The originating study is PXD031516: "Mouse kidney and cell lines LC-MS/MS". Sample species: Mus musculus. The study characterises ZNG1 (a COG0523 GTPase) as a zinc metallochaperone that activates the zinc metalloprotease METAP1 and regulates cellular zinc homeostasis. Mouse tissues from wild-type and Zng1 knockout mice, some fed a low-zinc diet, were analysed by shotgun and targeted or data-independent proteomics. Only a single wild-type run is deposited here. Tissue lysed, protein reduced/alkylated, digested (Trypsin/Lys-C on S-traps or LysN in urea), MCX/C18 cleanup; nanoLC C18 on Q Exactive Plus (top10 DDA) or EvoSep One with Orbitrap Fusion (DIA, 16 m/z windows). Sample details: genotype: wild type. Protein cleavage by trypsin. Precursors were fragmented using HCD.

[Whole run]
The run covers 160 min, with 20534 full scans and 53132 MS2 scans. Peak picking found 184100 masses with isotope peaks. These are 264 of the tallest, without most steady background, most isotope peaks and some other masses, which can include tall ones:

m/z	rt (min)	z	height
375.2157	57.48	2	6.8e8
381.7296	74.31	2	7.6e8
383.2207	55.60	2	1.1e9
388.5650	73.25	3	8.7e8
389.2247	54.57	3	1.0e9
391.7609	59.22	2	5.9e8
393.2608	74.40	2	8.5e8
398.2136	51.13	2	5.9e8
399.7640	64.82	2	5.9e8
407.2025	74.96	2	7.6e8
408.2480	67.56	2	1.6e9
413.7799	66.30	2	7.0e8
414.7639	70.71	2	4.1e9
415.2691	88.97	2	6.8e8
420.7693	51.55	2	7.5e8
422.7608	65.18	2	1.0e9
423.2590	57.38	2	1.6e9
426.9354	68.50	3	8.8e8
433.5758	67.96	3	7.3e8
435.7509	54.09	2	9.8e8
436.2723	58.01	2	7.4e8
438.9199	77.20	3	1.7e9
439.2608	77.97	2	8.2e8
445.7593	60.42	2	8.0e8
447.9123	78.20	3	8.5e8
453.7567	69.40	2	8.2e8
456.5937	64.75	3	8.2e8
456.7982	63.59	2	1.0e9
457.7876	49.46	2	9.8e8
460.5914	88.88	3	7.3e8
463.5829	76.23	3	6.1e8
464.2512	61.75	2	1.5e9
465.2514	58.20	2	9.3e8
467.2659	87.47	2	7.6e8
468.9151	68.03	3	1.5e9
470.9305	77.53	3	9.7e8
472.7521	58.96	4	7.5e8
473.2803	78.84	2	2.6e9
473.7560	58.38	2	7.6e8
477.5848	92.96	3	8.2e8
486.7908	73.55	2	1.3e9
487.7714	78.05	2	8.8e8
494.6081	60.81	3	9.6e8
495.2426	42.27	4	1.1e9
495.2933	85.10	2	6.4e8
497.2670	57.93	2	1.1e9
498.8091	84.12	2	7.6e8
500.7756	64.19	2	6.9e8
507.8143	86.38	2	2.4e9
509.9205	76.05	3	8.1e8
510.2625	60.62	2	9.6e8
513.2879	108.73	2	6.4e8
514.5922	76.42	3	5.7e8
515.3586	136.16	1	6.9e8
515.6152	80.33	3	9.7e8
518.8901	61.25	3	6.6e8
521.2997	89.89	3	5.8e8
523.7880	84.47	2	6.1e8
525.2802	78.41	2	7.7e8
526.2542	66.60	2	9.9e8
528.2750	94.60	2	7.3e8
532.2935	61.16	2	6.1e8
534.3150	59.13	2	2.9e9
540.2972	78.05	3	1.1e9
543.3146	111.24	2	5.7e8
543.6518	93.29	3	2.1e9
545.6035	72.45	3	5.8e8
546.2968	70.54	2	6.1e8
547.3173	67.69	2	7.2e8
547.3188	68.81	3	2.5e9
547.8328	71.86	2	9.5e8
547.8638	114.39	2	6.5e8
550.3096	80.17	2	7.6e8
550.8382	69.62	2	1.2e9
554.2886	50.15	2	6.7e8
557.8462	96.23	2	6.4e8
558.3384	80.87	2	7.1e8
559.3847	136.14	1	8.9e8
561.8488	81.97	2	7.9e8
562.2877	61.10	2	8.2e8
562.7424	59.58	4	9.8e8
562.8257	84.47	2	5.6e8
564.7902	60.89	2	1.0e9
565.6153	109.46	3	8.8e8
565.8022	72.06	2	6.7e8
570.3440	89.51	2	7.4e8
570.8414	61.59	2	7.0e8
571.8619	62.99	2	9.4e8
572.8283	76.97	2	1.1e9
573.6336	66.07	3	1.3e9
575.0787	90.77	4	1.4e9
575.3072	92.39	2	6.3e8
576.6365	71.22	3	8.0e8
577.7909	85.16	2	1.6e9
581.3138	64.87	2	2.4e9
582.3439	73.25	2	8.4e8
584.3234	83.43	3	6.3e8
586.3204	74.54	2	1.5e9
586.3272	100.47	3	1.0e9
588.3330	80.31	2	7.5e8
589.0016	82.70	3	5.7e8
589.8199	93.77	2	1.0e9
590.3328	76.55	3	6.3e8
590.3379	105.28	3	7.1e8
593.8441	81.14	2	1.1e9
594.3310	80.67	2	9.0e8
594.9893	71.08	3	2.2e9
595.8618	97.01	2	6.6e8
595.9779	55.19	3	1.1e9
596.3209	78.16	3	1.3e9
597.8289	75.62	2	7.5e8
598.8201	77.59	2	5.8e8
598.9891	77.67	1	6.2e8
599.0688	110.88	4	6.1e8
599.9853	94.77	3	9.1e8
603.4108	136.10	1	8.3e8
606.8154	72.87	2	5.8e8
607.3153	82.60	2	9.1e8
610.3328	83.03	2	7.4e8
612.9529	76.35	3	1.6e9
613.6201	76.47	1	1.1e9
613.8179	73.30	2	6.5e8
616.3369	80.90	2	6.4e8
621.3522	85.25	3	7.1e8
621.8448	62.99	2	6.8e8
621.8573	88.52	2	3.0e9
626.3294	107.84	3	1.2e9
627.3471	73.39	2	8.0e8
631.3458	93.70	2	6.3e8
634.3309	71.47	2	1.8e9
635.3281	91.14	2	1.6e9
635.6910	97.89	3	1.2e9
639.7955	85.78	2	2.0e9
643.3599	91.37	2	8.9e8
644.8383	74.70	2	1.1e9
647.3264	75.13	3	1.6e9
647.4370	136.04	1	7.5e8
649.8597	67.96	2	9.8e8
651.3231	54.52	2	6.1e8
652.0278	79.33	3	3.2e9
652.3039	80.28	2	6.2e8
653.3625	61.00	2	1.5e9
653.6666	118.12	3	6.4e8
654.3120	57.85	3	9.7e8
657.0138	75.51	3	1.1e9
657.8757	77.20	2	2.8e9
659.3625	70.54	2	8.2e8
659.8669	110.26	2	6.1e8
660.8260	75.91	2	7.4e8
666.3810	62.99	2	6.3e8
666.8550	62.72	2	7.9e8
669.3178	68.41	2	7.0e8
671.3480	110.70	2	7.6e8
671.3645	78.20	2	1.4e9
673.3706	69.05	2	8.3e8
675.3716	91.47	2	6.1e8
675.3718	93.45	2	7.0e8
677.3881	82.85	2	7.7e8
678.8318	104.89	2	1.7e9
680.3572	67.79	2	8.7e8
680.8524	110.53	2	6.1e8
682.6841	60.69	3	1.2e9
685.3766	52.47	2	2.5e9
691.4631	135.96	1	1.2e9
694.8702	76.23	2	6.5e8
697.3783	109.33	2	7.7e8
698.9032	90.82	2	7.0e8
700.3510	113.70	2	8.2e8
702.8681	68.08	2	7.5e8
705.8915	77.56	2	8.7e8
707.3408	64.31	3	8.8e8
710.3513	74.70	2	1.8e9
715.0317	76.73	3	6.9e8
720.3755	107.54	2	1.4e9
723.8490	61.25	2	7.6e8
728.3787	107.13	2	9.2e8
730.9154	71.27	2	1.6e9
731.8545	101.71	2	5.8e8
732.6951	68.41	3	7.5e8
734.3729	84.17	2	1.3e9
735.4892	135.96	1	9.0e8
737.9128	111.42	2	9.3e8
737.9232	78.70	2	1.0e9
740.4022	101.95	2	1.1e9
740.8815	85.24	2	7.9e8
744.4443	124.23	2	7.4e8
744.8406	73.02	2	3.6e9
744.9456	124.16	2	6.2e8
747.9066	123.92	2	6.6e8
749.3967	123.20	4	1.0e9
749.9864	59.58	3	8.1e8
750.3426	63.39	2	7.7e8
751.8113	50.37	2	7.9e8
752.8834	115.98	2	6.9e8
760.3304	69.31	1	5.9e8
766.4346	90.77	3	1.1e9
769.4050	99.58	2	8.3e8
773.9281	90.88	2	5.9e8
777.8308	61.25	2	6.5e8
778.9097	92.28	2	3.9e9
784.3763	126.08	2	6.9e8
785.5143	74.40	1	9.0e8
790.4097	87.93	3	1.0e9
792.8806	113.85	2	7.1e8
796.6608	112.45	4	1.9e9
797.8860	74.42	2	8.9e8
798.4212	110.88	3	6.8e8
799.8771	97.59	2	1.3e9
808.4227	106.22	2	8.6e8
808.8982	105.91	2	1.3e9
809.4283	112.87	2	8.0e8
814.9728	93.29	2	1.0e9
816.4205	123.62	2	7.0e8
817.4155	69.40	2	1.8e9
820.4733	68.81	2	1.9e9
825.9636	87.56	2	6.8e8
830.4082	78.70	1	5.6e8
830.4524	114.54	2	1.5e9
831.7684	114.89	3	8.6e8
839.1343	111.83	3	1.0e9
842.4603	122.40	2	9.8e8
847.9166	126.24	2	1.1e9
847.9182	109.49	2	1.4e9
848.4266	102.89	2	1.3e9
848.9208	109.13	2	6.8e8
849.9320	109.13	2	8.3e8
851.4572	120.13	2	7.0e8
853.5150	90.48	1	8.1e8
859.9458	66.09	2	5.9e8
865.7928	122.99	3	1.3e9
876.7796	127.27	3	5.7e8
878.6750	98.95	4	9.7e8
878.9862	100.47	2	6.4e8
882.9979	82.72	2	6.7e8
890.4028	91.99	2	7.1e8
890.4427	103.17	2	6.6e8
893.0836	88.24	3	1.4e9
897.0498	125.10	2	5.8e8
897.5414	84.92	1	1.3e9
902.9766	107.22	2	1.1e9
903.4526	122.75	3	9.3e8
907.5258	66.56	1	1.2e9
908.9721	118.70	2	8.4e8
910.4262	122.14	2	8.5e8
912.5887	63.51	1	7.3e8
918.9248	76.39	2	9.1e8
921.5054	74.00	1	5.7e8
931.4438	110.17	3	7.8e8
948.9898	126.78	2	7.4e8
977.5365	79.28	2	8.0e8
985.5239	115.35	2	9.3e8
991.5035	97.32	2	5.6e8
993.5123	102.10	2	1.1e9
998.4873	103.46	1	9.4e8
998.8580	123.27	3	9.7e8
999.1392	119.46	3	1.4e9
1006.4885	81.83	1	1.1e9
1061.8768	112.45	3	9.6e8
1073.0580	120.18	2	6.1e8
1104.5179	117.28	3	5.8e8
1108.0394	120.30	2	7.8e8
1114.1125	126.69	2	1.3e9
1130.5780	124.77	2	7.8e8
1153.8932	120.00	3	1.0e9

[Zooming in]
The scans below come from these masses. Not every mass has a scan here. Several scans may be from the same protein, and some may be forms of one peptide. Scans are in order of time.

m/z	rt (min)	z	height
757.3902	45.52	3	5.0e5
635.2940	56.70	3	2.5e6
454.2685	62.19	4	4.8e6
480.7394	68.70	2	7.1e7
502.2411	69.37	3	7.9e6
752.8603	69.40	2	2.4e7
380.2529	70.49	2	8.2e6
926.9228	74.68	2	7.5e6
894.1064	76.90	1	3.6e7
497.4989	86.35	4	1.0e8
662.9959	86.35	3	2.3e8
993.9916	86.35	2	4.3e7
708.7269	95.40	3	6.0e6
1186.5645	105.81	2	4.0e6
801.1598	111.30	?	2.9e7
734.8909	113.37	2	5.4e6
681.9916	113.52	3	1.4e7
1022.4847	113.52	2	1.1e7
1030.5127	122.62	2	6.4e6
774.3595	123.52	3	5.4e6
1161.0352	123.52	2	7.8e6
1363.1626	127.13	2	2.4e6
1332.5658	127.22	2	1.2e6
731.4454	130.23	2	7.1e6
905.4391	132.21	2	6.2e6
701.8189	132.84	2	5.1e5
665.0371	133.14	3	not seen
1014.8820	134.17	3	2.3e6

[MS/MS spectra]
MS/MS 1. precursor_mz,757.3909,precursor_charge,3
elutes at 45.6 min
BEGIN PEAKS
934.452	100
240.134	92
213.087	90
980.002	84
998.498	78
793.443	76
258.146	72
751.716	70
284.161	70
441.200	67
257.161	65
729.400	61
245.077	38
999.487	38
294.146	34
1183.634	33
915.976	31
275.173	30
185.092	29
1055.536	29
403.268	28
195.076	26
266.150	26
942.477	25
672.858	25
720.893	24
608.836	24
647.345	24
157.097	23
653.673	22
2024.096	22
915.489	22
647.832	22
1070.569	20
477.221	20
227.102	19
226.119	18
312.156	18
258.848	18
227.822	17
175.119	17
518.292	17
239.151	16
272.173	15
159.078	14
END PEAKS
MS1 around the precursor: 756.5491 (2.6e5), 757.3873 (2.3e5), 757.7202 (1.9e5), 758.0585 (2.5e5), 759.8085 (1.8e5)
ID: no reliable match

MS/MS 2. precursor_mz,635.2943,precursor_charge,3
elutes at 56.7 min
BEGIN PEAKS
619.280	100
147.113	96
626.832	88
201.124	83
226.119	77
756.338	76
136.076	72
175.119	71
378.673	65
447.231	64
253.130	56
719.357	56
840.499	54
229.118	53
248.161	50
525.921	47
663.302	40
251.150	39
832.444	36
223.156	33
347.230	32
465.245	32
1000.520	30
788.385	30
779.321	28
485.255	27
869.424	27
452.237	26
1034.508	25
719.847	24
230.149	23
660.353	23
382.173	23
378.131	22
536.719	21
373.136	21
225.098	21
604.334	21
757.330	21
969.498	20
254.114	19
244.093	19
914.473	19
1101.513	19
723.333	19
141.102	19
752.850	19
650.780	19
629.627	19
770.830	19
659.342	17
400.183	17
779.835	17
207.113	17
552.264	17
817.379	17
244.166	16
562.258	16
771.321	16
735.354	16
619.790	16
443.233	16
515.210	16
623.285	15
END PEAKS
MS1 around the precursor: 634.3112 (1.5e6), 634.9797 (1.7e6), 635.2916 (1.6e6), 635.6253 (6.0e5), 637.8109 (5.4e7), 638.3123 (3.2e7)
ID: (+27.99)-NKEDQYEHLDAADVTK
Probability: 90%
Protein: Heat shock 70 kDa protein 4 (Hspa4, Q61316)
Ion assignments: {"y(1)": 147.113, "y(2)": 248.161, "y(3)": 347.230, "y(6)": 604.334, "y(7)": 719.357, "y(8)": 832.444, "y(9)": 969.498, "y(9) 2+": 485.255, "y(13) 2+": 752.850, "y(14) 2+": 817.379, "b(2) 2+": 136.076, "b(3)": 400.183, "b(4)": 515.210, "b(8) 2+": 536.719, "b(10) 2+": 650.780, "b(13) 2+": 779.321, "y(2)-H2O": 230.149, "b(2)-H2O": 253.130, "b(2)-NH3": 254.114, "b(3)-H2O": 382.173, "parent-NH3 3+": 629.627, "internal EDQ": 373.136}

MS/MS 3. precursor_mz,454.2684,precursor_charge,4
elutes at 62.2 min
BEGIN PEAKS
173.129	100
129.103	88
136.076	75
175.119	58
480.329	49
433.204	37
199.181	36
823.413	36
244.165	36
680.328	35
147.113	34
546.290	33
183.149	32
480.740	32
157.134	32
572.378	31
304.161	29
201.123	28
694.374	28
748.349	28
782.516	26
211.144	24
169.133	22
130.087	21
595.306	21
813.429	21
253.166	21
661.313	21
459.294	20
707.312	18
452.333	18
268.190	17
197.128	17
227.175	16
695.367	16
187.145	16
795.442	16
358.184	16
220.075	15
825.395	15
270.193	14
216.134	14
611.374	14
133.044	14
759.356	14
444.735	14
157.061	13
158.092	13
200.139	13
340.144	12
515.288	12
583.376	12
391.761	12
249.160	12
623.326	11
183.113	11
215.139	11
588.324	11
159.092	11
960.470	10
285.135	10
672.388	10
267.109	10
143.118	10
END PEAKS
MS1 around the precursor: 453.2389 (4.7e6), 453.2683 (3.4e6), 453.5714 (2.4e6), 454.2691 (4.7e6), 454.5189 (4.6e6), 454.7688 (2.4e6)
ID: IKELTSIC(+57.02)SPIISKPK
Probability: 85%
Protein: Heat shock 70 kDa protein 4 (Hspa4, Q61316)
Ion assignments: {"y(1)": 147.113, "y(2)": 244.165, "y(4)": 459.294, "y(5)": 572.378, "y(7)": 782.516, "y(7) 2+": 391.761, "y(9) 2+": 515.288, "b(6)": 672.388, "y(1)-H2O": 129.103, "y(1)-NH3": 130.087, "immonium C(cam)": 133.044}

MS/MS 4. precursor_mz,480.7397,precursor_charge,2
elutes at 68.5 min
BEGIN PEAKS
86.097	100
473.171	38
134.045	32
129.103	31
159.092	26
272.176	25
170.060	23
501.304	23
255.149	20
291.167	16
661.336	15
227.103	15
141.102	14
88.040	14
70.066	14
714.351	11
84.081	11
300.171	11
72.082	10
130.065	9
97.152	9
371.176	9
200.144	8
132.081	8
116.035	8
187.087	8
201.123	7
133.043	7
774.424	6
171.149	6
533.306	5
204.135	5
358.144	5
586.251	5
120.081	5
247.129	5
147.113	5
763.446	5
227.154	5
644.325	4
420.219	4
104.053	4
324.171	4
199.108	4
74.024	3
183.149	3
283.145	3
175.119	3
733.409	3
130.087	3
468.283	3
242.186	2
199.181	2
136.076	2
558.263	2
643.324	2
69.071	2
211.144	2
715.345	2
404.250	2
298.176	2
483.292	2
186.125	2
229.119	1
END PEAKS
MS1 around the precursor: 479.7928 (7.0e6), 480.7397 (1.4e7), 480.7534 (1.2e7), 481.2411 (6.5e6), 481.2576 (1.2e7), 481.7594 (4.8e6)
ID: KLPEMDID
Probability: 95%
Protein: Heat shock 70 kDa protein 4 (Hspa4, Q61316)
Ion assignments: {"y(1)": 134.045, "y(2)": 247.129, "b(2)": 242.186, "b(4)": 468.283, "b(6)": 714.351, "y(1)-H2O": 116.035, "y(2)-H2O": 229.119, "internal PEM": 358.144, "internal PEMD": 473.171, "internal PEMDI": 586.251, "immonium P": 70.066, "immonium K-NH3": 84.081, "immonium L/I": 86.097, "immonium D": 88.040, "immonium M": 104.053}

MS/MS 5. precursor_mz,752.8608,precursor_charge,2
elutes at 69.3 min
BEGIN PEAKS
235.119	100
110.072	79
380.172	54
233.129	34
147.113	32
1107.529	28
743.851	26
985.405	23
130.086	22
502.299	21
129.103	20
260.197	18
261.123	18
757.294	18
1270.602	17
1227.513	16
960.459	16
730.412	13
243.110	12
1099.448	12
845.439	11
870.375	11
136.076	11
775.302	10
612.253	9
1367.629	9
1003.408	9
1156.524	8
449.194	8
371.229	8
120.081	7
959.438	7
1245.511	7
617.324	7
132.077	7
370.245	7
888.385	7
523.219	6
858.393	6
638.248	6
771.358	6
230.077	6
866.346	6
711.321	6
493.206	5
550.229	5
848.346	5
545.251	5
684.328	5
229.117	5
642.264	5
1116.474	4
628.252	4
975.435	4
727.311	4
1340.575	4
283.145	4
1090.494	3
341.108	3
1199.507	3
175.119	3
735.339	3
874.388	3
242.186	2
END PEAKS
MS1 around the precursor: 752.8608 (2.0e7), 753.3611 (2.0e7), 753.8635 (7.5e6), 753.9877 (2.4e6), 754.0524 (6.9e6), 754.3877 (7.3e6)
ID: HPYFDDLDNQIK
Probability: 99%
Protein: Cyclin-dependent kinase 1 (Cdk1, P11440)
Ion assignments: {"y(1)": 147.113, "y(2)": 260.197, "y(4)": 502.299, "y(5)": 617.324, "y(6)": 730.412, "y(7)": 845.439, "y(8)": 960.459, "y(9)": 1107.529, "y(10)": 1270.602, "y(11)": 1367.629, "y(11) 2+": 684.328, "b(2)": 235.119, "b(4)": 545.251, "b(6)": 775.302, "b(7)": 888.385, "b(8)": 1003.408, "b(10)": 1245.511, "y(1)-H2O": 129.103, "y(1)-NH3": 130.086, "y(2)-H2O": 242.186, "y(3)-H2O": 370.245, "y(3)-NH3": 371.229, "y(9)-NH3": 1090.494, "b(3)-H2O": 380.172, "b(5)-H2O": 642.264, "b(6)-H2O": 757.294, "b(7)-H2O": 870.375, "b(8)-H2O": 985.405, "b(8)-H2O 2+": 493.206, "b(9)-H2O": 1099.448, "b(9)-H2O 2+": 550.229, "b(10)-H2O": 1227.513, "b(11)-H2O": 1340.575, "parent-H2O 2+": 743.851, "internal DL": 229.117, "internal DN": 230.077, "internal PY-CO": 233.129, "internal NQ": 243.110, "internal PY": 261.123, "internal PYFD": 523.219, "internal PYFDD": 638.248, "immonium H": 110.072, "immonium F": 120.081, "immonium Y": 136.076}

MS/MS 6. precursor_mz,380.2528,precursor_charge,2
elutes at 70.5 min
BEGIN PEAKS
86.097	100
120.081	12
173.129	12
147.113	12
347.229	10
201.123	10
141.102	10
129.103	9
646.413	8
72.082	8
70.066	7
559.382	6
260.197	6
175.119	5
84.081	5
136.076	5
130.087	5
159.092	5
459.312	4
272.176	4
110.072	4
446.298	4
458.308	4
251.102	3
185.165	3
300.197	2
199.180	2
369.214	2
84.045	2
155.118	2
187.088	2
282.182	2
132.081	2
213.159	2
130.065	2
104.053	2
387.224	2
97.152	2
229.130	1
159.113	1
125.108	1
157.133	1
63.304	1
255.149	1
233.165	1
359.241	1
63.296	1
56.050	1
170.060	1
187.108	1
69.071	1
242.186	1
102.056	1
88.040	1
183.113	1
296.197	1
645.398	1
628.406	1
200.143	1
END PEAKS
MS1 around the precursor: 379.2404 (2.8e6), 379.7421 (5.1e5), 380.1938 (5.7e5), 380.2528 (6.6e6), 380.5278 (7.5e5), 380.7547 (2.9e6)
ID: LSLVSLK
Probability: 95%
Protein: Kinetochore protein Nuf2 (Nuf2, Q99P69)
Ion assignments: {"y(1)": 147.113, "y(2)": 260.197, "y(3)": 347.229, "y(4)": 446.298, "y(5)": 559.382, "y(6)": 646.413, "b(2)": 201.123, "y(1)-H2O": 129.103, "y(1)-NH3": 130.087, "y(2)-H2O": 242.186, "y(6)-H2O": 628.406, "b(2)-H2O": 183.113, "b(3)-H2O": 296.197, "a(2)": 173.129, "internal VS-CO": 159.113, "internal LV-CO": 185.165, "internal VS": 187.108, "internal LV": 213.159, "internal SLVS": 387.224, "immonium V": 72.082, "immonium K-NH3": 84.081, "immonium L/I": 86.097}

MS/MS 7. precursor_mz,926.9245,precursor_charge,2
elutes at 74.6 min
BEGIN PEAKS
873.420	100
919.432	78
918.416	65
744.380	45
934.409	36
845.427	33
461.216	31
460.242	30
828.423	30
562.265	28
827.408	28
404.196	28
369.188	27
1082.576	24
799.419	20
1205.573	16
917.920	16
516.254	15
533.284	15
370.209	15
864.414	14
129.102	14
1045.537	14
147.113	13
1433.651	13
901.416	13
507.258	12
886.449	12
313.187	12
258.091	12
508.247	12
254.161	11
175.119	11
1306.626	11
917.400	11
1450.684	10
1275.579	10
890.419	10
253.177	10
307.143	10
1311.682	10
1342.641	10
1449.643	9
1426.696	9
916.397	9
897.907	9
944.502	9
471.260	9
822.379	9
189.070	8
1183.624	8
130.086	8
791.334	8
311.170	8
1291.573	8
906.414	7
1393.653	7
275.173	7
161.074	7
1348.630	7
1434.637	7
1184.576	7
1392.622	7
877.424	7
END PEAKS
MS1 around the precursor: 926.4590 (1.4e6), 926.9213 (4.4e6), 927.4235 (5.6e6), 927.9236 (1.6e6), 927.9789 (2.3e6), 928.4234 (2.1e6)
ID: GMVDGSTC(+57.02)TVTPNPNFR
Probability: 99%
Protein: Midasin (Mdn1, A2ANY6)
Ion assignments: {"y(1)": 175.119, "y(4)": 533.284, "y(6)": 744.380, "y(7)": 845.427, "y(8)": 944.502, "y(9)": 1045.537, "y(10)": 1205.573, "y(11)": 1306.626, "y(12)": 1393.653, "y(13)": 1450.684, "b(2)": 189.070, "y(4)-NH3": 516.254, "y(13)-NH3": 1433.651, "a(2)": 161.074, "parent-H2O 2+": 917.920, "parent-NH3 2+": 918.416}

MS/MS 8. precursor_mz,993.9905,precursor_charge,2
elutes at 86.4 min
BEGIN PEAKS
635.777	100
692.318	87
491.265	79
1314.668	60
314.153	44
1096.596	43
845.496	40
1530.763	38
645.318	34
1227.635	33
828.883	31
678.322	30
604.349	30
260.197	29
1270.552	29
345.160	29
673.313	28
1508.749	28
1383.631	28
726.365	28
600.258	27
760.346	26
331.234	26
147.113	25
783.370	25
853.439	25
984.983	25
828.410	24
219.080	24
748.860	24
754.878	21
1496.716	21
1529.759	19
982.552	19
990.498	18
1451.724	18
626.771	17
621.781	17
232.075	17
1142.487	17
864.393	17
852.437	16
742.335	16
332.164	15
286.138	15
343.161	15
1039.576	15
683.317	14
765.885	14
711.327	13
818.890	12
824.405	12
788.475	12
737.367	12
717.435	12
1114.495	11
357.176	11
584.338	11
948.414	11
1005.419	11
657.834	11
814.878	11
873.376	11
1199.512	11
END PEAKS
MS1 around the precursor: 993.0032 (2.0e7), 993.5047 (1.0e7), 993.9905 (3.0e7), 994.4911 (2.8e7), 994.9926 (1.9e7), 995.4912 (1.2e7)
ID: MSIFGHSMGGHGALIC(+57.02)ALK
Probability: 99%
Protein: S-formylglutathione hydrolase (Esd, Q9R0P3)
Ion assignments: {"y(1)": 147.113, "y(2)": 260.197, "y(3)": 331.234, "y(4)": 491.265, "y(5)": 604.349, "y(6)": 717.435, "y(7)": 788.475, "y(8)": 845.496, "y(9)": 982.552, "y(10)": 1039.576, "y(11)": 1096.596, "y(12)": 1227.635, "y(13)": 1314.668, "y(13) 2+": 657.834, "y(14)": 1451.724, "y(14) 2+": 726.365, "y(15)": 1508.749, "y(15) 2+": 754.878, "y(16) 2+": 828.410, "b(2)": 219.080, "b(3)": 332.164, "b(6)": 673.313, "b(7)": 760.346, "b(9)": 948.414, "b(11)": 1142.487, "b(12)": 1199.512, "b(12) 2+": 600.258, "b(13)": 1270.552, "b(13) 2+": 635.777, "b(14)": 1383.631, "b(14) 2+": 692.318, "b(15)": 1496.716, "b(15) 2+": 748.860, "b(16) 2+": 828.883, "b(17) 2+": 864.393, "b(3)-H2O": 314.153, "b(7)-H2O": 742.335, "b(8)-H2O": 873.376, "b(13)-H2O 2+": 626.771, "b(14)-H2O 2+": 683.317, "a(6)": 645.318, "a(11)": 1114.495, "parent-H2O 2+": 984.983, "internal C(+57.02)A": 232.075, "internal IC(+57.02)A": 345.160}

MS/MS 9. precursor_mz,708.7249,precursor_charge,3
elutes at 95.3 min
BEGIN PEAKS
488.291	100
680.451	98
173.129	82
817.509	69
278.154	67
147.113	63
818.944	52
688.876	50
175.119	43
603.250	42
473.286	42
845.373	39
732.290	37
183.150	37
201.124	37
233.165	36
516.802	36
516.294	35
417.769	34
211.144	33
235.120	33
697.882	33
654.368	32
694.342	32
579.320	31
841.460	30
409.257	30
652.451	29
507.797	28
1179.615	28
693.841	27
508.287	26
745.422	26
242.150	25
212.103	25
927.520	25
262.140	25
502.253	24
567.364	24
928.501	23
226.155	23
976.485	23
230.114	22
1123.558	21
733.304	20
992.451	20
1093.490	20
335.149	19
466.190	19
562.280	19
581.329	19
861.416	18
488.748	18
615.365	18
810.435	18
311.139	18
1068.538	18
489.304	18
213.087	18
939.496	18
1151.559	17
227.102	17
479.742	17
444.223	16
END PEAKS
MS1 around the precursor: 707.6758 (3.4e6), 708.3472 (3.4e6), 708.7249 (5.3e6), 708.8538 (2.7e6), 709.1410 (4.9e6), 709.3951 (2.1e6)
ID: RPLSLLHQSFQSLEPIMK
Probability: 99%
Protein: Midasin (Mdn1, A2ANY6)
Ion assignments: {"y(1)": 147.113, "y(2)": 278.154, "y(4)": 488.291, "y(10)": 1179.615, "b(5)": 567.364, "b(6)": 680.451, "b(7)": 817.509, "b(7) 2+": 409.257, "b(8) 2+": 473.286, "b(9) 2+": 516.802, "b(11) 2+": 654.368, "b(12) 2+": 697.882, "b(14) 2+": 818.944, "b(3)-H2O 2+": 175.119, "b(9)-H2O 2+": 507.797, "b(9)-NH3 2+": 508.287, "b(10)-H2O 2+": 581.329, "b(12)-H2O 2+": 688.876, "b(13)-H2O 2+": 745.422, "b(14)-NH3 2+": 810.435, "a(6)": 652.451, "internal LS-CO": 173.129, "internal PL-CO": 183.150, "internal LS": 201.124, "internal PL": 211.144, "internal EP": 227.102}

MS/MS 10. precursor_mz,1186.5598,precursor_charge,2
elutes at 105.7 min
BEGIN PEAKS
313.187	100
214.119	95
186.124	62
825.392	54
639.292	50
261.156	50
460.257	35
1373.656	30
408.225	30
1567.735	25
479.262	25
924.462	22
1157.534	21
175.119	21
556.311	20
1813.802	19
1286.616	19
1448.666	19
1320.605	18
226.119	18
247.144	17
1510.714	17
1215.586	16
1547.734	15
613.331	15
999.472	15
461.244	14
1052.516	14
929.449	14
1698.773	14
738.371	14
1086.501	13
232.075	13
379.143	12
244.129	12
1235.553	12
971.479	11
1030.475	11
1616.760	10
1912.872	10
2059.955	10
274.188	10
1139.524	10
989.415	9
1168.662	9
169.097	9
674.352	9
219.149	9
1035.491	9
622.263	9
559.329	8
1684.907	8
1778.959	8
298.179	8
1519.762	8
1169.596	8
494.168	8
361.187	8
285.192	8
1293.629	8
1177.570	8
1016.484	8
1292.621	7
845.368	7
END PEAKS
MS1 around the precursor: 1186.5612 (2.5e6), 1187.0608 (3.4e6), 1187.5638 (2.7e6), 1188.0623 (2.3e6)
ID: NVVFVDMGHSAYQVSVC(+57.02)AFNK
Probability: 99%
Protein: Heat shock 70 kDa protein 4 (Hspa4, Q61316)
Ion assignments: {"y(2)": 261.156, "y(3)": 408.225, "y(4)": 479.262, "y(5)": 639.292, "y(7)": 825.392, "y(8)": 924.462, "y(9)": 1052.516, "y(10)": 1215.586, "y(11)": 1286.616, "y(12)": 1373.656, "y(13)": 1510.714, "y(14)": 1567.735, "y(15)": 1698.773, "y(16)": 1813.802, "y(17)": 1912.872, "y(18)": 2059.955, "y(18) 2+": 1030.475, "b(2)": 214.119, "b(3)": 313.187, "b(4)": 460.257, "b(5)": 559.329, "b(6)": 674.352, "b(9)": 999.472, "b(10)": 1086.501, "b(11)": 1157.534, "b(12)": 1320.605, "b(13)": 1448.666, "b(14)": 1547.734, "y(2)-NH3": 244.129, "y(5)-NH3": 622.263, "y(9)-NH3": 1035.491, "b(11)-H2O": 1139.524, "b(15)-H2O": 1616.760, "a(2)": 186.124, "a(3)": 285.192, "a(9)": 971.479, "internal VF-CO": 219.149, "internal C(+57.02)A": 232.075, "internal VF": 247.144, "internal C(+57.02)AF": 379.143}

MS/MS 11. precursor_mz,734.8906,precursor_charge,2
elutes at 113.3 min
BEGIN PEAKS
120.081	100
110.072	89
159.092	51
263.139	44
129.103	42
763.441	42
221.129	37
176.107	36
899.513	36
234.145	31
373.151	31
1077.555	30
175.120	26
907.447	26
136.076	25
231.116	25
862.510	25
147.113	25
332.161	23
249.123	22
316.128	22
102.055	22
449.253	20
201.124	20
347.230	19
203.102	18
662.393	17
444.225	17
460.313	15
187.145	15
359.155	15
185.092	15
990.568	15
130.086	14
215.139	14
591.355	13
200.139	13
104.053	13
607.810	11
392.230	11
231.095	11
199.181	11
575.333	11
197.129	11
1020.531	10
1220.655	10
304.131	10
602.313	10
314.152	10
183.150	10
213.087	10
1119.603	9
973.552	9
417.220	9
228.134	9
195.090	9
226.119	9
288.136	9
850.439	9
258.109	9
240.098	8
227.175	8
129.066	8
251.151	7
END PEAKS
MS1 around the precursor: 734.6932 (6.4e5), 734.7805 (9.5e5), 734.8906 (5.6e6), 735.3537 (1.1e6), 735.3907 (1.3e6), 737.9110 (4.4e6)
ID: FTTEQVTAMLLSK
Probability: 99%
Protein: Heat shock 70 kDa protein 4 (Hspa4, Q61316)
Ion assignments: {"y(1)": 147.113, "y(2)": 234.145, "y(3)": 347.230, "y(4)": 460.313, "y(5)": 591.355, "y(6)": 662.393, "y(7)": 763.441, "y(8)": 862.510, "y(9)": 990.568, "y(10)": 1119.603, "y(11)": 1220.655, "b(2)": 249.123, "y(1)-H2O": 129.103, "y(1)-NH3": 130.086, "y(11)-NH3 2+": 602.313, "b(2)-H2O": 231.116, "b(3)-H2O": 332.161, "a(2)": 221.129, "internal TAM": 304.131, "internal TEQ": 359.155, "internal TAML": 417.220, "immonium E": 102.055, "immonium M": 104.053, "immonium F": 120.081}

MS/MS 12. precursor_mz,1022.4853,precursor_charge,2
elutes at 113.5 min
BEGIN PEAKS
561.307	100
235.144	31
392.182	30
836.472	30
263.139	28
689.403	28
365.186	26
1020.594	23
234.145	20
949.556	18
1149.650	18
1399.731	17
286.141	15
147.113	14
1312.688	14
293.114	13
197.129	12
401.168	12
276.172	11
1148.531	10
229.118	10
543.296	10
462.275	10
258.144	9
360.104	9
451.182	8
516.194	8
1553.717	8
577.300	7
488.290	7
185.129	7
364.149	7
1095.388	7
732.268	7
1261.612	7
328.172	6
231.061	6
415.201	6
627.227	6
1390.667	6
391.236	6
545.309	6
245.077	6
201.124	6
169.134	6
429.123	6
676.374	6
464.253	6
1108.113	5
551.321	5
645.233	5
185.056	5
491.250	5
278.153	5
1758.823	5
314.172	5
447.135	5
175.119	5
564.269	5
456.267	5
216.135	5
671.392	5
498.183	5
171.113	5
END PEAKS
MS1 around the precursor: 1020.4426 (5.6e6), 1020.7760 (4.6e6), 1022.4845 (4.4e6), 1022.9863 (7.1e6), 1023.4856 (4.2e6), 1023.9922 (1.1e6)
ID: DGIDDESYEAIFKPVMSK
Probability: 99%
Protein: Histone deacetylase 1 (Hdac1, O09106)
Ion assignments: {"y(1)": 147.113, "y(2)": 234.145, "y(3)": 365.186, "y(4)": 464.253, "y(5)": 561.307, "y(6)": 689.403, "y(7)": 836.472, "y(8)": 949.556, "y(9)": 1020.594, "y(11)": 1312.688, "y(12)": 1399.731, "y(15)": 1758.823, "b(3)": 286.141, "b(4)": 401.168, "b(5)": 516.194, "b(6)": 645.233, "b(7)": 732.268, "y(2)-H2O": 216.135, "y(5)-H2O": 543.296, "y(6)-H2O": 671.392, "b(5)-H2O": 498.183, "b(6)-H2O": 627.227, "a(3)": 258.144, "internal PV-CO": 169.134, "internal GI": 171.113, "internal AI": 185.129, "internal PV": 197.129, "internal ID-CO": 201.124, "internal ID": 229.118, "internal DD": 231.061, "internal DE": 245.077, "internal FK": 276.172, "internal YE": 293.114, "internal EAI": 314.172, "internal PVM": 328.172, "internal DDE": 360.104, "internal YEA": 364.149, "internal PVMS": 415.201, "internal DDES": 447.135, "internal SYEA": 451.182, "internal KPVM": 456.267}

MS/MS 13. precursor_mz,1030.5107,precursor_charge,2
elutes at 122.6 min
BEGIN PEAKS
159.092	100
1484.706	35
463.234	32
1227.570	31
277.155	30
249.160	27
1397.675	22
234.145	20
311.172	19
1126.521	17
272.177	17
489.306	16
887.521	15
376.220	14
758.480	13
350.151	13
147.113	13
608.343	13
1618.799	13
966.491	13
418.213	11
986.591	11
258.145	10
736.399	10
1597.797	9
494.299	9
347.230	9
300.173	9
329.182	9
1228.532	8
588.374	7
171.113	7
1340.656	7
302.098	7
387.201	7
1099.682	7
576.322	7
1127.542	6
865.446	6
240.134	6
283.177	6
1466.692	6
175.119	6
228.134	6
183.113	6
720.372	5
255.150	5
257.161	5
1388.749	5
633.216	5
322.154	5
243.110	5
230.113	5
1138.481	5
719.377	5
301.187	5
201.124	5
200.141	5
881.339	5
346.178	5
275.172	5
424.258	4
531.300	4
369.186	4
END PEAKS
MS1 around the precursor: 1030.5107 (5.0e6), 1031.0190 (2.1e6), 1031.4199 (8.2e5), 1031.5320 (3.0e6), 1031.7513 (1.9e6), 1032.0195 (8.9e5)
ID: LYWLSGLTC(+57.02)TEQNFISK
Probability: 99%
Protein: S-formylglutathione hydrolase (Esd, Q9R0P3)
Ion assignments: {"y(1)": 147.113, "y(2)": 234.145, "y(3)": 347.230, "y(4)": 494.299, "y(5)": 608.343, "y(6)": 736.399, "y(7)": 865.446, "y(8)": 966.491, "y(9)": 1126.521, "y(10)": 1227.570, "y(11)": 1340.656, "y(12)": 1397.675, "y(13)": 1484.706, "y(14)": 1597.797, "b(2)": 277.155, "b(3)": 463.234, "b(4)": 576.322, "b(6)": 720.372, "y(6)-NH3": 719.377, "y(13)-H2O": 1466.692, "a(2)": 249.160, "internal GL": 171.113, "internal LS-H2O": 183.113, "internal LS": 201.124, "internal LSG-H2O": 240.134, "internal QN": 243.110, "internal LSG": 258.145, "internal WL-CO": 272.177, "internal WL": 300.173, "internal YW-CO": 322.154, "internal YW": 350.151, "internal WLS": 387.201, "immonium W": 159.092}

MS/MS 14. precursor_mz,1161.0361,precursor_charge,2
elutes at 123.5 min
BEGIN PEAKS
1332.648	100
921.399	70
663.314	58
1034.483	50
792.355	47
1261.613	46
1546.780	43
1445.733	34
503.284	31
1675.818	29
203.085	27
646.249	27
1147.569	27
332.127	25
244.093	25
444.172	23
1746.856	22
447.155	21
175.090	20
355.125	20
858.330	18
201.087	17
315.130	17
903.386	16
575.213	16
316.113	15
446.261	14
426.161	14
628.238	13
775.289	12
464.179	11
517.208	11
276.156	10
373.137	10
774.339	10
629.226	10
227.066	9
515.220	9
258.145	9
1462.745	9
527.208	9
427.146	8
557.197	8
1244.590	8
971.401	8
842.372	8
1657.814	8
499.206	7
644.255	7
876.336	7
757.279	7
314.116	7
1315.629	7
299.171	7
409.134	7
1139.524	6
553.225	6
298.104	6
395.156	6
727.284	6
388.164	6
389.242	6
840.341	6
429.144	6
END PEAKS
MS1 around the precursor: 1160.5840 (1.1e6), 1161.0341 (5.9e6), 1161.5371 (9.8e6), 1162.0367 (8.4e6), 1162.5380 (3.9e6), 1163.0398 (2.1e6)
ID: MAEDQAETIANLIEEC(+57.02)GGLEK
Probability: 99%
Protein: Importin subunit alpha-3 (Kpna4, O35343)
Ion assignments: {"y(2)": 276.156, "y(3)": 389.242, "y(4)": 446.261, "y(5)": 503.284, "y(6)": 663.314, "y(7)": 792.355, "y(8)": 921.399, "y(9)": 1034.483, "y(10)": 1147.569, "y(11)": 1261.613, "y(12)": 1332.648, "y(13)": 1445.733, "y(14)": 1546.780, "y(15)": 1675.818, "y(16)": 1746.856, "b(2)": 203.085, "b(3)": 332.127, "b(4)": 447.155, "b(5)": 575.213, "b(6)": 646.249, "b(7)": 775.289, "b(8)": 876.336, "y(2)-H2O": 258.145, "y(7)-H2O": 774.339, "y(8)-H2O": 903.386, "y(11)-NH3": 1244.590, "y(12)-NH3": 1315.629, "y(15)-H2O": 1657.814, "b(3)-H2O": 314.116, "b(4)-H2O": 429.144, "b(5)-H2O": 557.197, "b(6)-H2O": 628.238, "b(6)-NH3": 629.226, "b(7)-H2O": 757.279, "b(8)-H2O": 858.330, "a(2)": 175.090, "internal AE": 201.087, "internal DQ": 244.093, "internal AED-H2O": 298.104, "internal IAN": 299.171, "internal DQA": 315.130, "internal AED": 316.113, "internal EDQ-H2O": 355.125, "internal EDQ": 373.137, "internal C(+57.02)GGL": 388.164, "internal AEDQ": 444.172}

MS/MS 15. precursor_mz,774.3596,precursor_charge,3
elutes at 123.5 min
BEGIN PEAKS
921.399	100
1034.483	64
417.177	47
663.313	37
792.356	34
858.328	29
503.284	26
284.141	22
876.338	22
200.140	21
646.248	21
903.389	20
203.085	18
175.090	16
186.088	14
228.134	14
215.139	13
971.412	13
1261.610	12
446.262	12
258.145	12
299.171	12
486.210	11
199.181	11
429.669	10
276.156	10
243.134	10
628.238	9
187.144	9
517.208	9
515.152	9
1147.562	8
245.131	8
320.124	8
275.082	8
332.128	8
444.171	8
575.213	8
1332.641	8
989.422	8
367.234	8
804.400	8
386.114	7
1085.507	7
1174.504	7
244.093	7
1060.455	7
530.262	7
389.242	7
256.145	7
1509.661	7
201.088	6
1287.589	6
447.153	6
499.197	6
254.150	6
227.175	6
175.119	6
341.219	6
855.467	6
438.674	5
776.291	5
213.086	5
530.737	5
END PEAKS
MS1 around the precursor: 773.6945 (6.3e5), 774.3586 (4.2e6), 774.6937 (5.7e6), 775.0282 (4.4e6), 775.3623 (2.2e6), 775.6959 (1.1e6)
The same neutral mass as scan 14, in a different charge state and at about the same time. Shared peaks include scan 14's y(5), y(6), y(7), y(8), y(9), y(10), y(11) and y(12).
ID: MAEDQAETIANLIEEC(+57.02)GGLEK
Probability: 99%
Protein: Importin subunit alpha-3 (Kpna4, O35343)
Ion assignments: {"y(2)": 276.156, "y(3)": 389.242, "y(4)": 446.262, "y(5)": 503.284, "y(6)": 663.313, "y(7)": 792.356, "y(8)": 921.399, "y(9)": 1034.483, "y(10)": 1147.562, "y(11)": 1261.610, "y(12)": 1332.641, "b(2)": 203.085, "b(3)": 332.128, "b(4)": 447.153, "b(5)": 575.213, "b(6)": 646.248, "b(8)": 876.338, "b(9)": 989.422, "b(10)": 1060.455, "b(11)": 1174.504, "b(12)": 1287.589, "y(2)-H2O": 258.145, "y(8)-H2O": 903.389, "b(6)-H2O": 628.238, "b(8)-H2O": 858.328, "b(9)-H2O": 971.412, "a(2)": 175.090, "internal AN": 186.088, "internal TI-CO": 187.144, "internal LI-CO": 199.181, "internal NL-CO": 200.140, "internal AE": 201.088, "internal TI": 215.139, "internal LI": 227.175, "internal NL": 228.134, "internal IE": 243.134, "internal DQ": 244.093, "internal C(+57.02)GG": 275.082, "internal IAN": 299.171, "internal NLI": 341.219, "internal AEDQ": 444.171}

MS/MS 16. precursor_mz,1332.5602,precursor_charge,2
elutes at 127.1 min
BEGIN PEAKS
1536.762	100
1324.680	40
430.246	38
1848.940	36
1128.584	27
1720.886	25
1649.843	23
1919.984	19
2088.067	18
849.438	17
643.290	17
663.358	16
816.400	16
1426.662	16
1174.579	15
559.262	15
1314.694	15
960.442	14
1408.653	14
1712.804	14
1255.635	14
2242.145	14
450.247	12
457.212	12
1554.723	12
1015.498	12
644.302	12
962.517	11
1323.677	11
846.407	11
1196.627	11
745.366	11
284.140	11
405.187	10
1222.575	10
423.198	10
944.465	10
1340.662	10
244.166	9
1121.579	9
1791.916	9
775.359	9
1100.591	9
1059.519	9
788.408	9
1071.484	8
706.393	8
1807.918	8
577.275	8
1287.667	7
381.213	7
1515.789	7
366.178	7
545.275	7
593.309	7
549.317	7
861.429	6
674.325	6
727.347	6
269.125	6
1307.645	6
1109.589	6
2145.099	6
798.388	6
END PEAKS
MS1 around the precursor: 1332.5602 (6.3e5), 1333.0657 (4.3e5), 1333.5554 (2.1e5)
ID: GEDDSWDFGTGAGFYVNATEDPWK
Probability: 90%
Protein: S-formylglutathione hydrolase (Esd, Q9R0P3)
Ion assignments: {"y(3)": 430.246, "y(4)": 545.275, "y(5)": 674.325, "y(6)": 775.359, "y(7)": 846.407, "y(8)": 960.442, "y(9)": 1059.519, "y(10)": 1222.575, "y(12)": 1426.662, "y(14)": 1554.723, "y(16)": 1712.804, "y(12)-H2O": 1408.653}

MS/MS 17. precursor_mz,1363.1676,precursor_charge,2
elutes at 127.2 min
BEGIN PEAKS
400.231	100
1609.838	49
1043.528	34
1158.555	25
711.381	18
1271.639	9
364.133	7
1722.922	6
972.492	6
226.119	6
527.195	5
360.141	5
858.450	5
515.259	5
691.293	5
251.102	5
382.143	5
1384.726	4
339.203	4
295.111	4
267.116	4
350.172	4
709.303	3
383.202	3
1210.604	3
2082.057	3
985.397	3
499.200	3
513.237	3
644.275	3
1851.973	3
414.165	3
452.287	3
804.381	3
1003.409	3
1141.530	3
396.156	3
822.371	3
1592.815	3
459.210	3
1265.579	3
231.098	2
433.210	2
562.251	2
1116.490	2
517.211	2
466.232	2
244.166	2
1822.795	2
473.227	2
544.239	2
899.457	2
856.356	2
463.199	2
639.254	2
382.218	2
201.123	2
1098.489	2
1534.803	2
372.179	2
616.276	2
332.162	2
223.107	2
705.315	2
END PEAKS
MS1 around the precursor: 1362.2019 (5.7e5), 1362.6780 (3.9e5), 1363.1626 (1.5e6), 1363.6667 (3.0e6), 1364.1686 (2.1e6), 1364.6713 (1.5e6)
ID: MYSYVTEELPQLIN(+0.98)ANFPVDPQR
Probability: 99%
Protein: S-formylglutathione hydrolase (Esd, Q9R0P3)
Ion assignments: {"y(3)": 400.231, "y(4)": 515.259, "y(6)": 711.381, "y(7)": 858.450, "y(8)": 972.492, "y(9)": 1043.528, "y(10)": 1158.555, "y(11)": 1271.639, "y(12)": 1384.726, "y(14)": 1609.838, "y(15)": 1722.922, "y(16)": 1851.973, "y(18)": 2082.057, "b(2)": 295.111, "b(3)": 382.143, "b(5)": 644.275, "b(8)": 1003.409, "b(9)": 1116.490, "y(3)-H2O": 382.218, "y(3)-NH3": 383.202, "y(10)-NH3": 1141.530, "y(14)-NH3": 1592.815, "b(3)-H2O": 364.133, "b(4)-H2O": 527.195, "b(7)-H2O": 856.356, "b(8)-H2O": 985.397, "b(9)-H2O": 1098.489, "a(2)": 267.116, "internal VT": 201.123, "internal YS-CO": 223.107, "internal PQ": 226.119, "internal TE": 231.098, "internal YS": 251.102, "internal SYV-H2O": 332.162, "internal LPQ": 339.203, "internal SYV": 350.172, "internal TEE": 360.141, "internal EEL": 372.179, "internal YSY-H2O": 396.156, "internal YSY": 414.165, "internal LPQL": 452.287, "internal VTEE": 459.210, "internal TEEL": 473.227, "internal YSYV": 513.237}

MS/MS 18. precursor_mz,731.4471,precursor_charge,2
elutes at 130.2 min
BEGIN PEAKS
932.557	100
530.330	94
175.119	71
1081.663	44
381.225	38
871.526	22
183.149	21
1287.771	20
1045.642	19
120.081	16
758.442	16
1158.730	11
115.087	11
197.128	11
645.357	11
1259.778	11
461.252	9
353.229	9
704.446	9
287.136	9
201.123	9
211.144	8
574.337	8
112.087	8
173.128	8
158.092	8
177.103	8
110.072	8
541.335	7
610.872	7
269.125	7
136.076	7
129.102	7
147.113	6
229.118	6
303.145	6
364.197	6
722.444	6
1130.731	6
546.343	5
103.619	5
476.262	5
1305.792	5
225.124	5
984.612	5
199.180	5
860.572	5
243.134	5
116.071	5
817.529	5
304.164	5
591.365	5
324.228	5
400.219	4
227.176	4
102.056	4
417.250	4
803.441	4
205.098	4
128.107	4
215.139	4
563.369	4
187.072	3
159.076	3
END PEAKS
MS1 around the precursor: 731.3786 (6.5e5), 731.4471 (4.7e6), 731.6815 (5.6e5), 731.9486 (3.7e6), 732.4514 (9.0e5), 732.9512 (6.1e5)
ID: (-17.03)-QLRPILLDLLER
Probability: 99%
Protein: Midasin (Mdn1, A2ANY6)
Ion assignments: {"y(1)": 175.119, "y(2)": 304.164, "y(3)": 417.250, "y(4)": 530.330, "y(5)": 645.357, "y(6)": 758.442, "y(7)": 871.526, "y(8)": 984.612, "y(9)": 1081.663, "y(9) 2+": 541.335, "b(2)": 225.124, "b(3)": 381.225, "b(5)": 591.365, "b(6)": 704.446, "b(7)": 817.529, "b(8)": 932.557, "b(9)": 1045.642, "b(10)": 1158.730, "b(11)": 1287.771, "y(1)-NH3": 158.092, "y(2)-NH3": 287.136, "y(3)-NH3": 400.219, "y(10)-NH3 2+": 610.872, "b(3)-NH3": 364.197, "b(4)-NH3": 461.252, "b(5)-NH3": 574.337, "a(2)": 197.128, "a(3)": 353.229, "a(5)": 563.369, "a(10)": 1130.731, "a(11)": 1259.778, "parent-H2O 2+": 722.444, "internal PI-CO": 183.149, "internal IL-CO": 199.180, "internal LD-CO": 201.123, "internal PI": 211.144, "internal LE-CO": 215.139, "internal IL": 227.176, "internal LD": 229.118, "internal LE": 243.134, "internal PIL": 324.228, "immonium E": 102.056, "immonium R-NH3": 112.087}

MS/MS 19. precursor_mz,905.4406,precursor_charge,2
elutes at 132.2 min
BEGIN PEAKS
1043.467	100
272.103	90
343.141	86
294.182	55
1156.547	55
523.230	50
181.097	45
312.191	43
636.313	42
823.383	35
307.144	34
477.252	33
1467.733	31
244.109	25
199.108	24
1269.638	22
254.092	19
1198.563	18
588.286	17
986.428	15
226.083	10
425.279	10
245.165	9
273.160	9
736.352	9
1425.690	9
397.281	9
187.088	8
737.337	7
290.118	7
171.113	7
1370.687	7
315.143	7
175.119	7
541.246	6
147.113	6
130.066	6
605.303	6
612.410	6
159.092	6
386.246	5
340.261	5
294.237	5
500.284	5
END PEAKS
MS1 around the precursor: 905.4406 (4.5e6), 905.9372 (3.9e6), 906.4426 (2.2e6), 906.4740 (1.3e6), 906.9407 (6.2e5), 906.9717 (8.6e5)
ID: (+27.99)-GWAPTLIGYSMQGLC(+57.02)K
Probability: 85%
Protein: Solute carrier family 25 member 3 (Slc25a3, Q8VEM8)
Ion assignments: {"y(1)": 147.113, "y(2)": 307.144, "y(4)": 477.252, "y(5)": 605.303, "y(6)": 736.352, "y(7)": 823.383, "y(9)": 1043.467, "y(10)": 1156.547, "y(11)": 1269.638, "y(12)": 1370.687, "y(13)": 1467.733, "b(2)": 272.103, "b(3)": 343.141, "b(5)": 541.246, "y(2)-NH3": 290.118, "y(5)-NH3": 588.286, "b(2)-H2O": 254.092, "b(5)-H2O": 523.230, "b(6)-H2O": 636.313, "a(2)": 244.109, "a(3)": 315.143, "internal IG": 171.113, "internal PT-H2O": 181.097, "internal PT": 199.108, "internal PTL-H2O": 294.182, "internal PTL": 312.191, "internal PTLI": 425.279, "immonium W": 159.092}

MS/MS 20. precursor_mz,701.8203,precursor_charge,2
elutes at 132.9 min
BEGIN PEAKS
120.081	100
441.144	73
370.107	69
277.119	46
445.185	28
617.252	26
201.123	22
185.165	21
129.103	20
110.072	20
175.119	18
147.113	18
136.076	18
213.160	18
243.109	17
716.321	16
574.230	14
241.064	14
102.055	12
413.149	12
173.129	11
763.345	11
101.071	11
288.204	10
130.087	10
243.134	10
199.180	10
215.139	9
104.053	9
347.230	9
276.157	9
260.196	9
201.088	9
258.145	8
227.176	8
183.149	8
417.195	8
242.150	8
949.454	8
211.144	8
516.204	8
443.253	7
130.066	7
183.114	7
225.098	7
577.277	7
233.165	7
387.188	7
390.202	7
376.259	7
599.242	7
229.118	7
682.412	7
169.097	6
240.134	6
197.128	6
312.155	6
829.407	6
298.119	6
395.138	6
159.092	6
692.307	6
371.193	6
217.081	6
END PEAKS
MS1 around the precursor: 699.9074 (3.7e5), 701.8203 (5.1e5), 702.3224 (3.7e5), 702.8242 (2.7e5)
ID: (-17.03)-QWFELVTASDHS
Probability: 99%
Protein: Midasin (Mdn1, A2ANY6)
Ion assignments: {"y(2)": 243.109, "y(5)": 516.204, "y(6)": 617.252, "y(7)": 716.321, "y(8)": 829.407, "b(2)": 298.119, "b(3)": 445.185, "b(4)": 574.230, "y(2)-H2O": 225.098, "y(6)-H2O": 599.242, "a(3)": 417.195, "internal FEL": 390.202, "internal ELVT": 443.253, "immonium Q": 101.071, "immonium E": 102.055, "immonium H": 110.072, "immonium F": 120.081, "immonium W": 159.092}

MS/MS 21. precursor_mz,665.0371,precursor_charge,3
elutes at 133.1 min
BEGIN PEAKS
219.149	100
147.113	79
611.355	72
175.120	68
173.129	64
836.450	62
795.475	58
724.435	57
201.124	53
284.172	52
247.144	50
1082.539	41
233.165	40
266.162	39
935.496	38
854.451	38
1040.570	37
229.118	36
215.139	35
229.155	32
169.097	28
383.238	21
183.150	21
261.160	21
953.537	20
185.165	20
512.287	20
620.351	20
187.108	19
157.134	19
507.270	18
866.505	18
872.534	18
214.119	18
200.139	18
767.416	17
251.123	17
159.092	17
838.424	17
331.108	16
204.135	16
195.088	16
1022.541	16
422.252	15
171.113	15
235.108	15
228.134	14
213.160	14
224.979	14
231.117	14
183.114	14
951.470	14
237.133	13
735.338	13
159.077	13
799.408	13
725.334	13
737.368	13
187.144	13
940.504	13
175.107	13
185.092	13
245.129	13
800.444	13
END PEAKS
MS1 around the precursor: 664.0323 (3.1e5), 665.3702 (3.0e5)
ID: VNVHGIFSVSSAALVEVHK
Probability: 99%
Protein: Heat shock 70 kDa protein 4 (Hspa4, Q61316)
Ion assignments: {"y(1)": 147.113, "y(2)": 284.172, "y(3)": 383.238, "y(4)": 512.287, "y(5)": 611.355, "y(6)": 724.435, "y(7)": 795.475, "y(8)": 866.505, "b(2)": 214.119, "b(5)": 507.270, "b(6)": 620.351, "b(7)": 767.416, "b(8)": 854.451, "b(9)": 953.537, "b(10)": 1040.570, "y(2)-H2O": 266.162, "b(5)-H2O 2+": 245.129, "b(8)-H2O": 836.450, "b(9)-H2O": 935.496, "b(10)-H2O": 1022.541}

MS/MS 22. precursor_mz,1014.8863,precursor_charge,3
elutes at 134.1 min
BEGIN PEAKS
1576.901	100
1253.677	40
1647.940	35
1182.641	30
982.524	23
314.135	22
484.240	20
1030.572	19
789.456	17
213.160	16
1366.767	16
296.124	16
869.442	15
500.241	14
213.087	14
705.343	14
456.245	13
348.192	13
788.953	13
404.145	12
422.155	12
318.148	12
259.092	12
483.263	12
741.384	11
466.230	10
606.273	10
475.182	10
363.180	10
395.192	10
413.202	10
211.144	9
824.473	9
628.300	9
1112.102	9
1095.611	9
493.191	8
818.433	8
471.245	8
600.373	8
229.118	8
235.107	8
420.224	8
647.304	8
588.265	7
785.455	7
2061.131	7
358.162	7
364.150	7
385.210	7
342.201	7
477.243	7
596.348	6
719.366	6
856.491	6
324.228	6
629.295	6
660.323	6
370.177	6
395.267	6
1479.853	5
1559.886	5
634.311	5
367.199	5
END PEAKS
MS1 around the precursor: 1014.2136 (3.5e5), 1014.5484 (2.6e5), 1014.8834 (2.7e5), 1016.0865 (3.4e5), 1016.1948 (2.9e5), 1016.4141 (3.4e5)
ID: LVEEYALYPDTVAPLLASILQLQHGMR selected as M+2
Probability: 90%
Protein: Midasin (Mdn1, A2ANY6)
Ion assignments: {"y(3)": 363.180, "y(4)": 500.241, "y(5)": 628.300, "y(6)": 741.384, "y(7)": 869.442, "y(8)": 982.524, "y(9)": 1095.611, "y(10)": 1182.641, "y(11)": 1253.677, "y(12)": 1366.767, "y(13)": 1479.853, "y(14)": 1576.901, "y(14) 2+": 788.953, "y(15)": 1647.940, "y(15) 2+": 824.473, "y(19) 2+": 1030.572, "y(20) 2+": 1112.102, "b(2)": 213.160, "b(3)": 342.201, "b(4)": 471.245, "b(5)": 634.311, "b(6)": 705.343, "b(7)": 818.433, "y(14)-NH3": 1559.886, "internal PL": 211.144, "internal PD": 213.087, "internal VE": 229.118, "internal YA": 235.107, "internal EE": 259.092, "internal PDT-H2O": 296.124, "internal PDT": 314.135, "internal PLL": 324.228, "internal YAL": 348.192, "internal VEE": 358.162, "internal EYA": 364.150, "internal APLL": 395.267, "internal EEY-H2O": 404.145, "internal PDTV": 413.202, "internal EEY": 422.155, "internal PDTVA": 484.240, "internal EEYA": 493.191, "y(14) 2+ iso1": 789.456}

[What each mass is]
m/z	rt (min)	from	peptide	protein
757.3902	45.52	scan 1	unassigned	-
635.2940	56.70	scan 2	(+27.99)-NKEDQYEHLDAADVTK	Hspa4
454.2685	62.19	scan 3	IKELTSIC(+57.02)SPIISKPK	Hspa4
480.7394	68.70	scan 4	KLPEMDID	Hspa4
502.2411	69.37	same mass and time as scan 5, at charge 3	HPYFDDLDNQIK	Cdk1
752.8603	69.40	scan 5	HPYFDDLDNQIK	Cdk1
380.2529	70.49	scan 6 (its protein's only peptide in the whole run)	LSLVSLK	Nuf2 (rests on one peptide)
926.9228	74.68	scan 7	GMVDGSTC(+57.02)TVTPNPNFR	Mdn1
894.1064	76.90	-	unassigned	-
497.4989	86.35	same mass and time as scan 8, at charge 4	MSIFGHSMGGHGALIC(+57.02)ALK	Esd
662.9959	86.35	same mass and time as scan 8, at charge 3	MSIFGHSMGGHGALIC(+57.02)ALK	Esd
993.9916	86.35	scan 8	MSIFGHSMGGHGALIC(+57.02)ALK	Esd
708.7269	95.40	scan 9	RPLSLLHQSFQSLEPIMK	Mdn1
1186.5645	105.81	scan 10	NVVFVDMGHSAYQVSVC(+57.02)AFNK	Hspa4
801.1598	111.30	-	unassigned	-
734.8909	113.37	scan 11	FTTEQVTAMLLSK	Hspa4
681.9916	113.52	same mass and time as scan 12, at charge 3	DGIDDESYEAIFKPVMSK	Hdac1
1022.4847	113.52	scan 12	DGIDDESYEAIFKPVMSK	Hdac1
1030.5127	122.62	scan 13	LYWLSGLTC(+57.02)TEQNFISK	Esd
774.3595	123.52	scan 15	MAEDQAETIANLIEEC(+57.02)GGLEK	Kpna4
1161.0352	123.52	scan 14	MAEDQAETIANLIEEC(+57.02)GGLEK	Kpna4
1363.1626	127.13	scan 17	MYSYVTEELPQLIN(+0.98)ANFPVDPQR	Esd
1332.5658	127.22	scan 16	GEDDSWDFGTGAGFYVNATEDPWK	Esd
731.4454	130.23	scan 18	(-17.03)-QLRPILLDLLER	Mdn1
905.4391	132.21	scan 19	(+27.99)-GWAPTLIGYSMQGLC(+57.02)K	Slc25a3
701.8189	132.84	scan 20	(-17.03)-QWFELVTASDHS	Mdn1
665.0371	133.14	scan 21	VNVHGIFSVSSAALVEVHK	Hspa4
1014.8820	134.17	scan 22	LVEEYALYPDTVAPLLASILQLQHGMR selected as M+2	Mdn1

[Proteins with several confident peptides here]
- Scans 2, 3, 4, 10, 11 and 21: 6 peptides of Heat shock 70 kDa protein 4 (Hspa4, Q61316). These scans cover residues 112-124, 197-217, 484-502, 719-734, 773-788 and 834-841 of its 841 residues.
- Scans 7, 9, 18, 20 and 22: 5 peptides of Midasin (Mdn1, A2ANY6). These scans cover residues 64-75, 2032-2049, 2266-2282, 3378-3404 and 5578-5589 of its 5589 residues.
- Scans 8, 13, 16 and 17: 4 peptides of S-formylglutathione hydrolase (Esd, Q9R0P3). These scans cover residues 48-64, 92-115 and 120-161 of its 282 residues.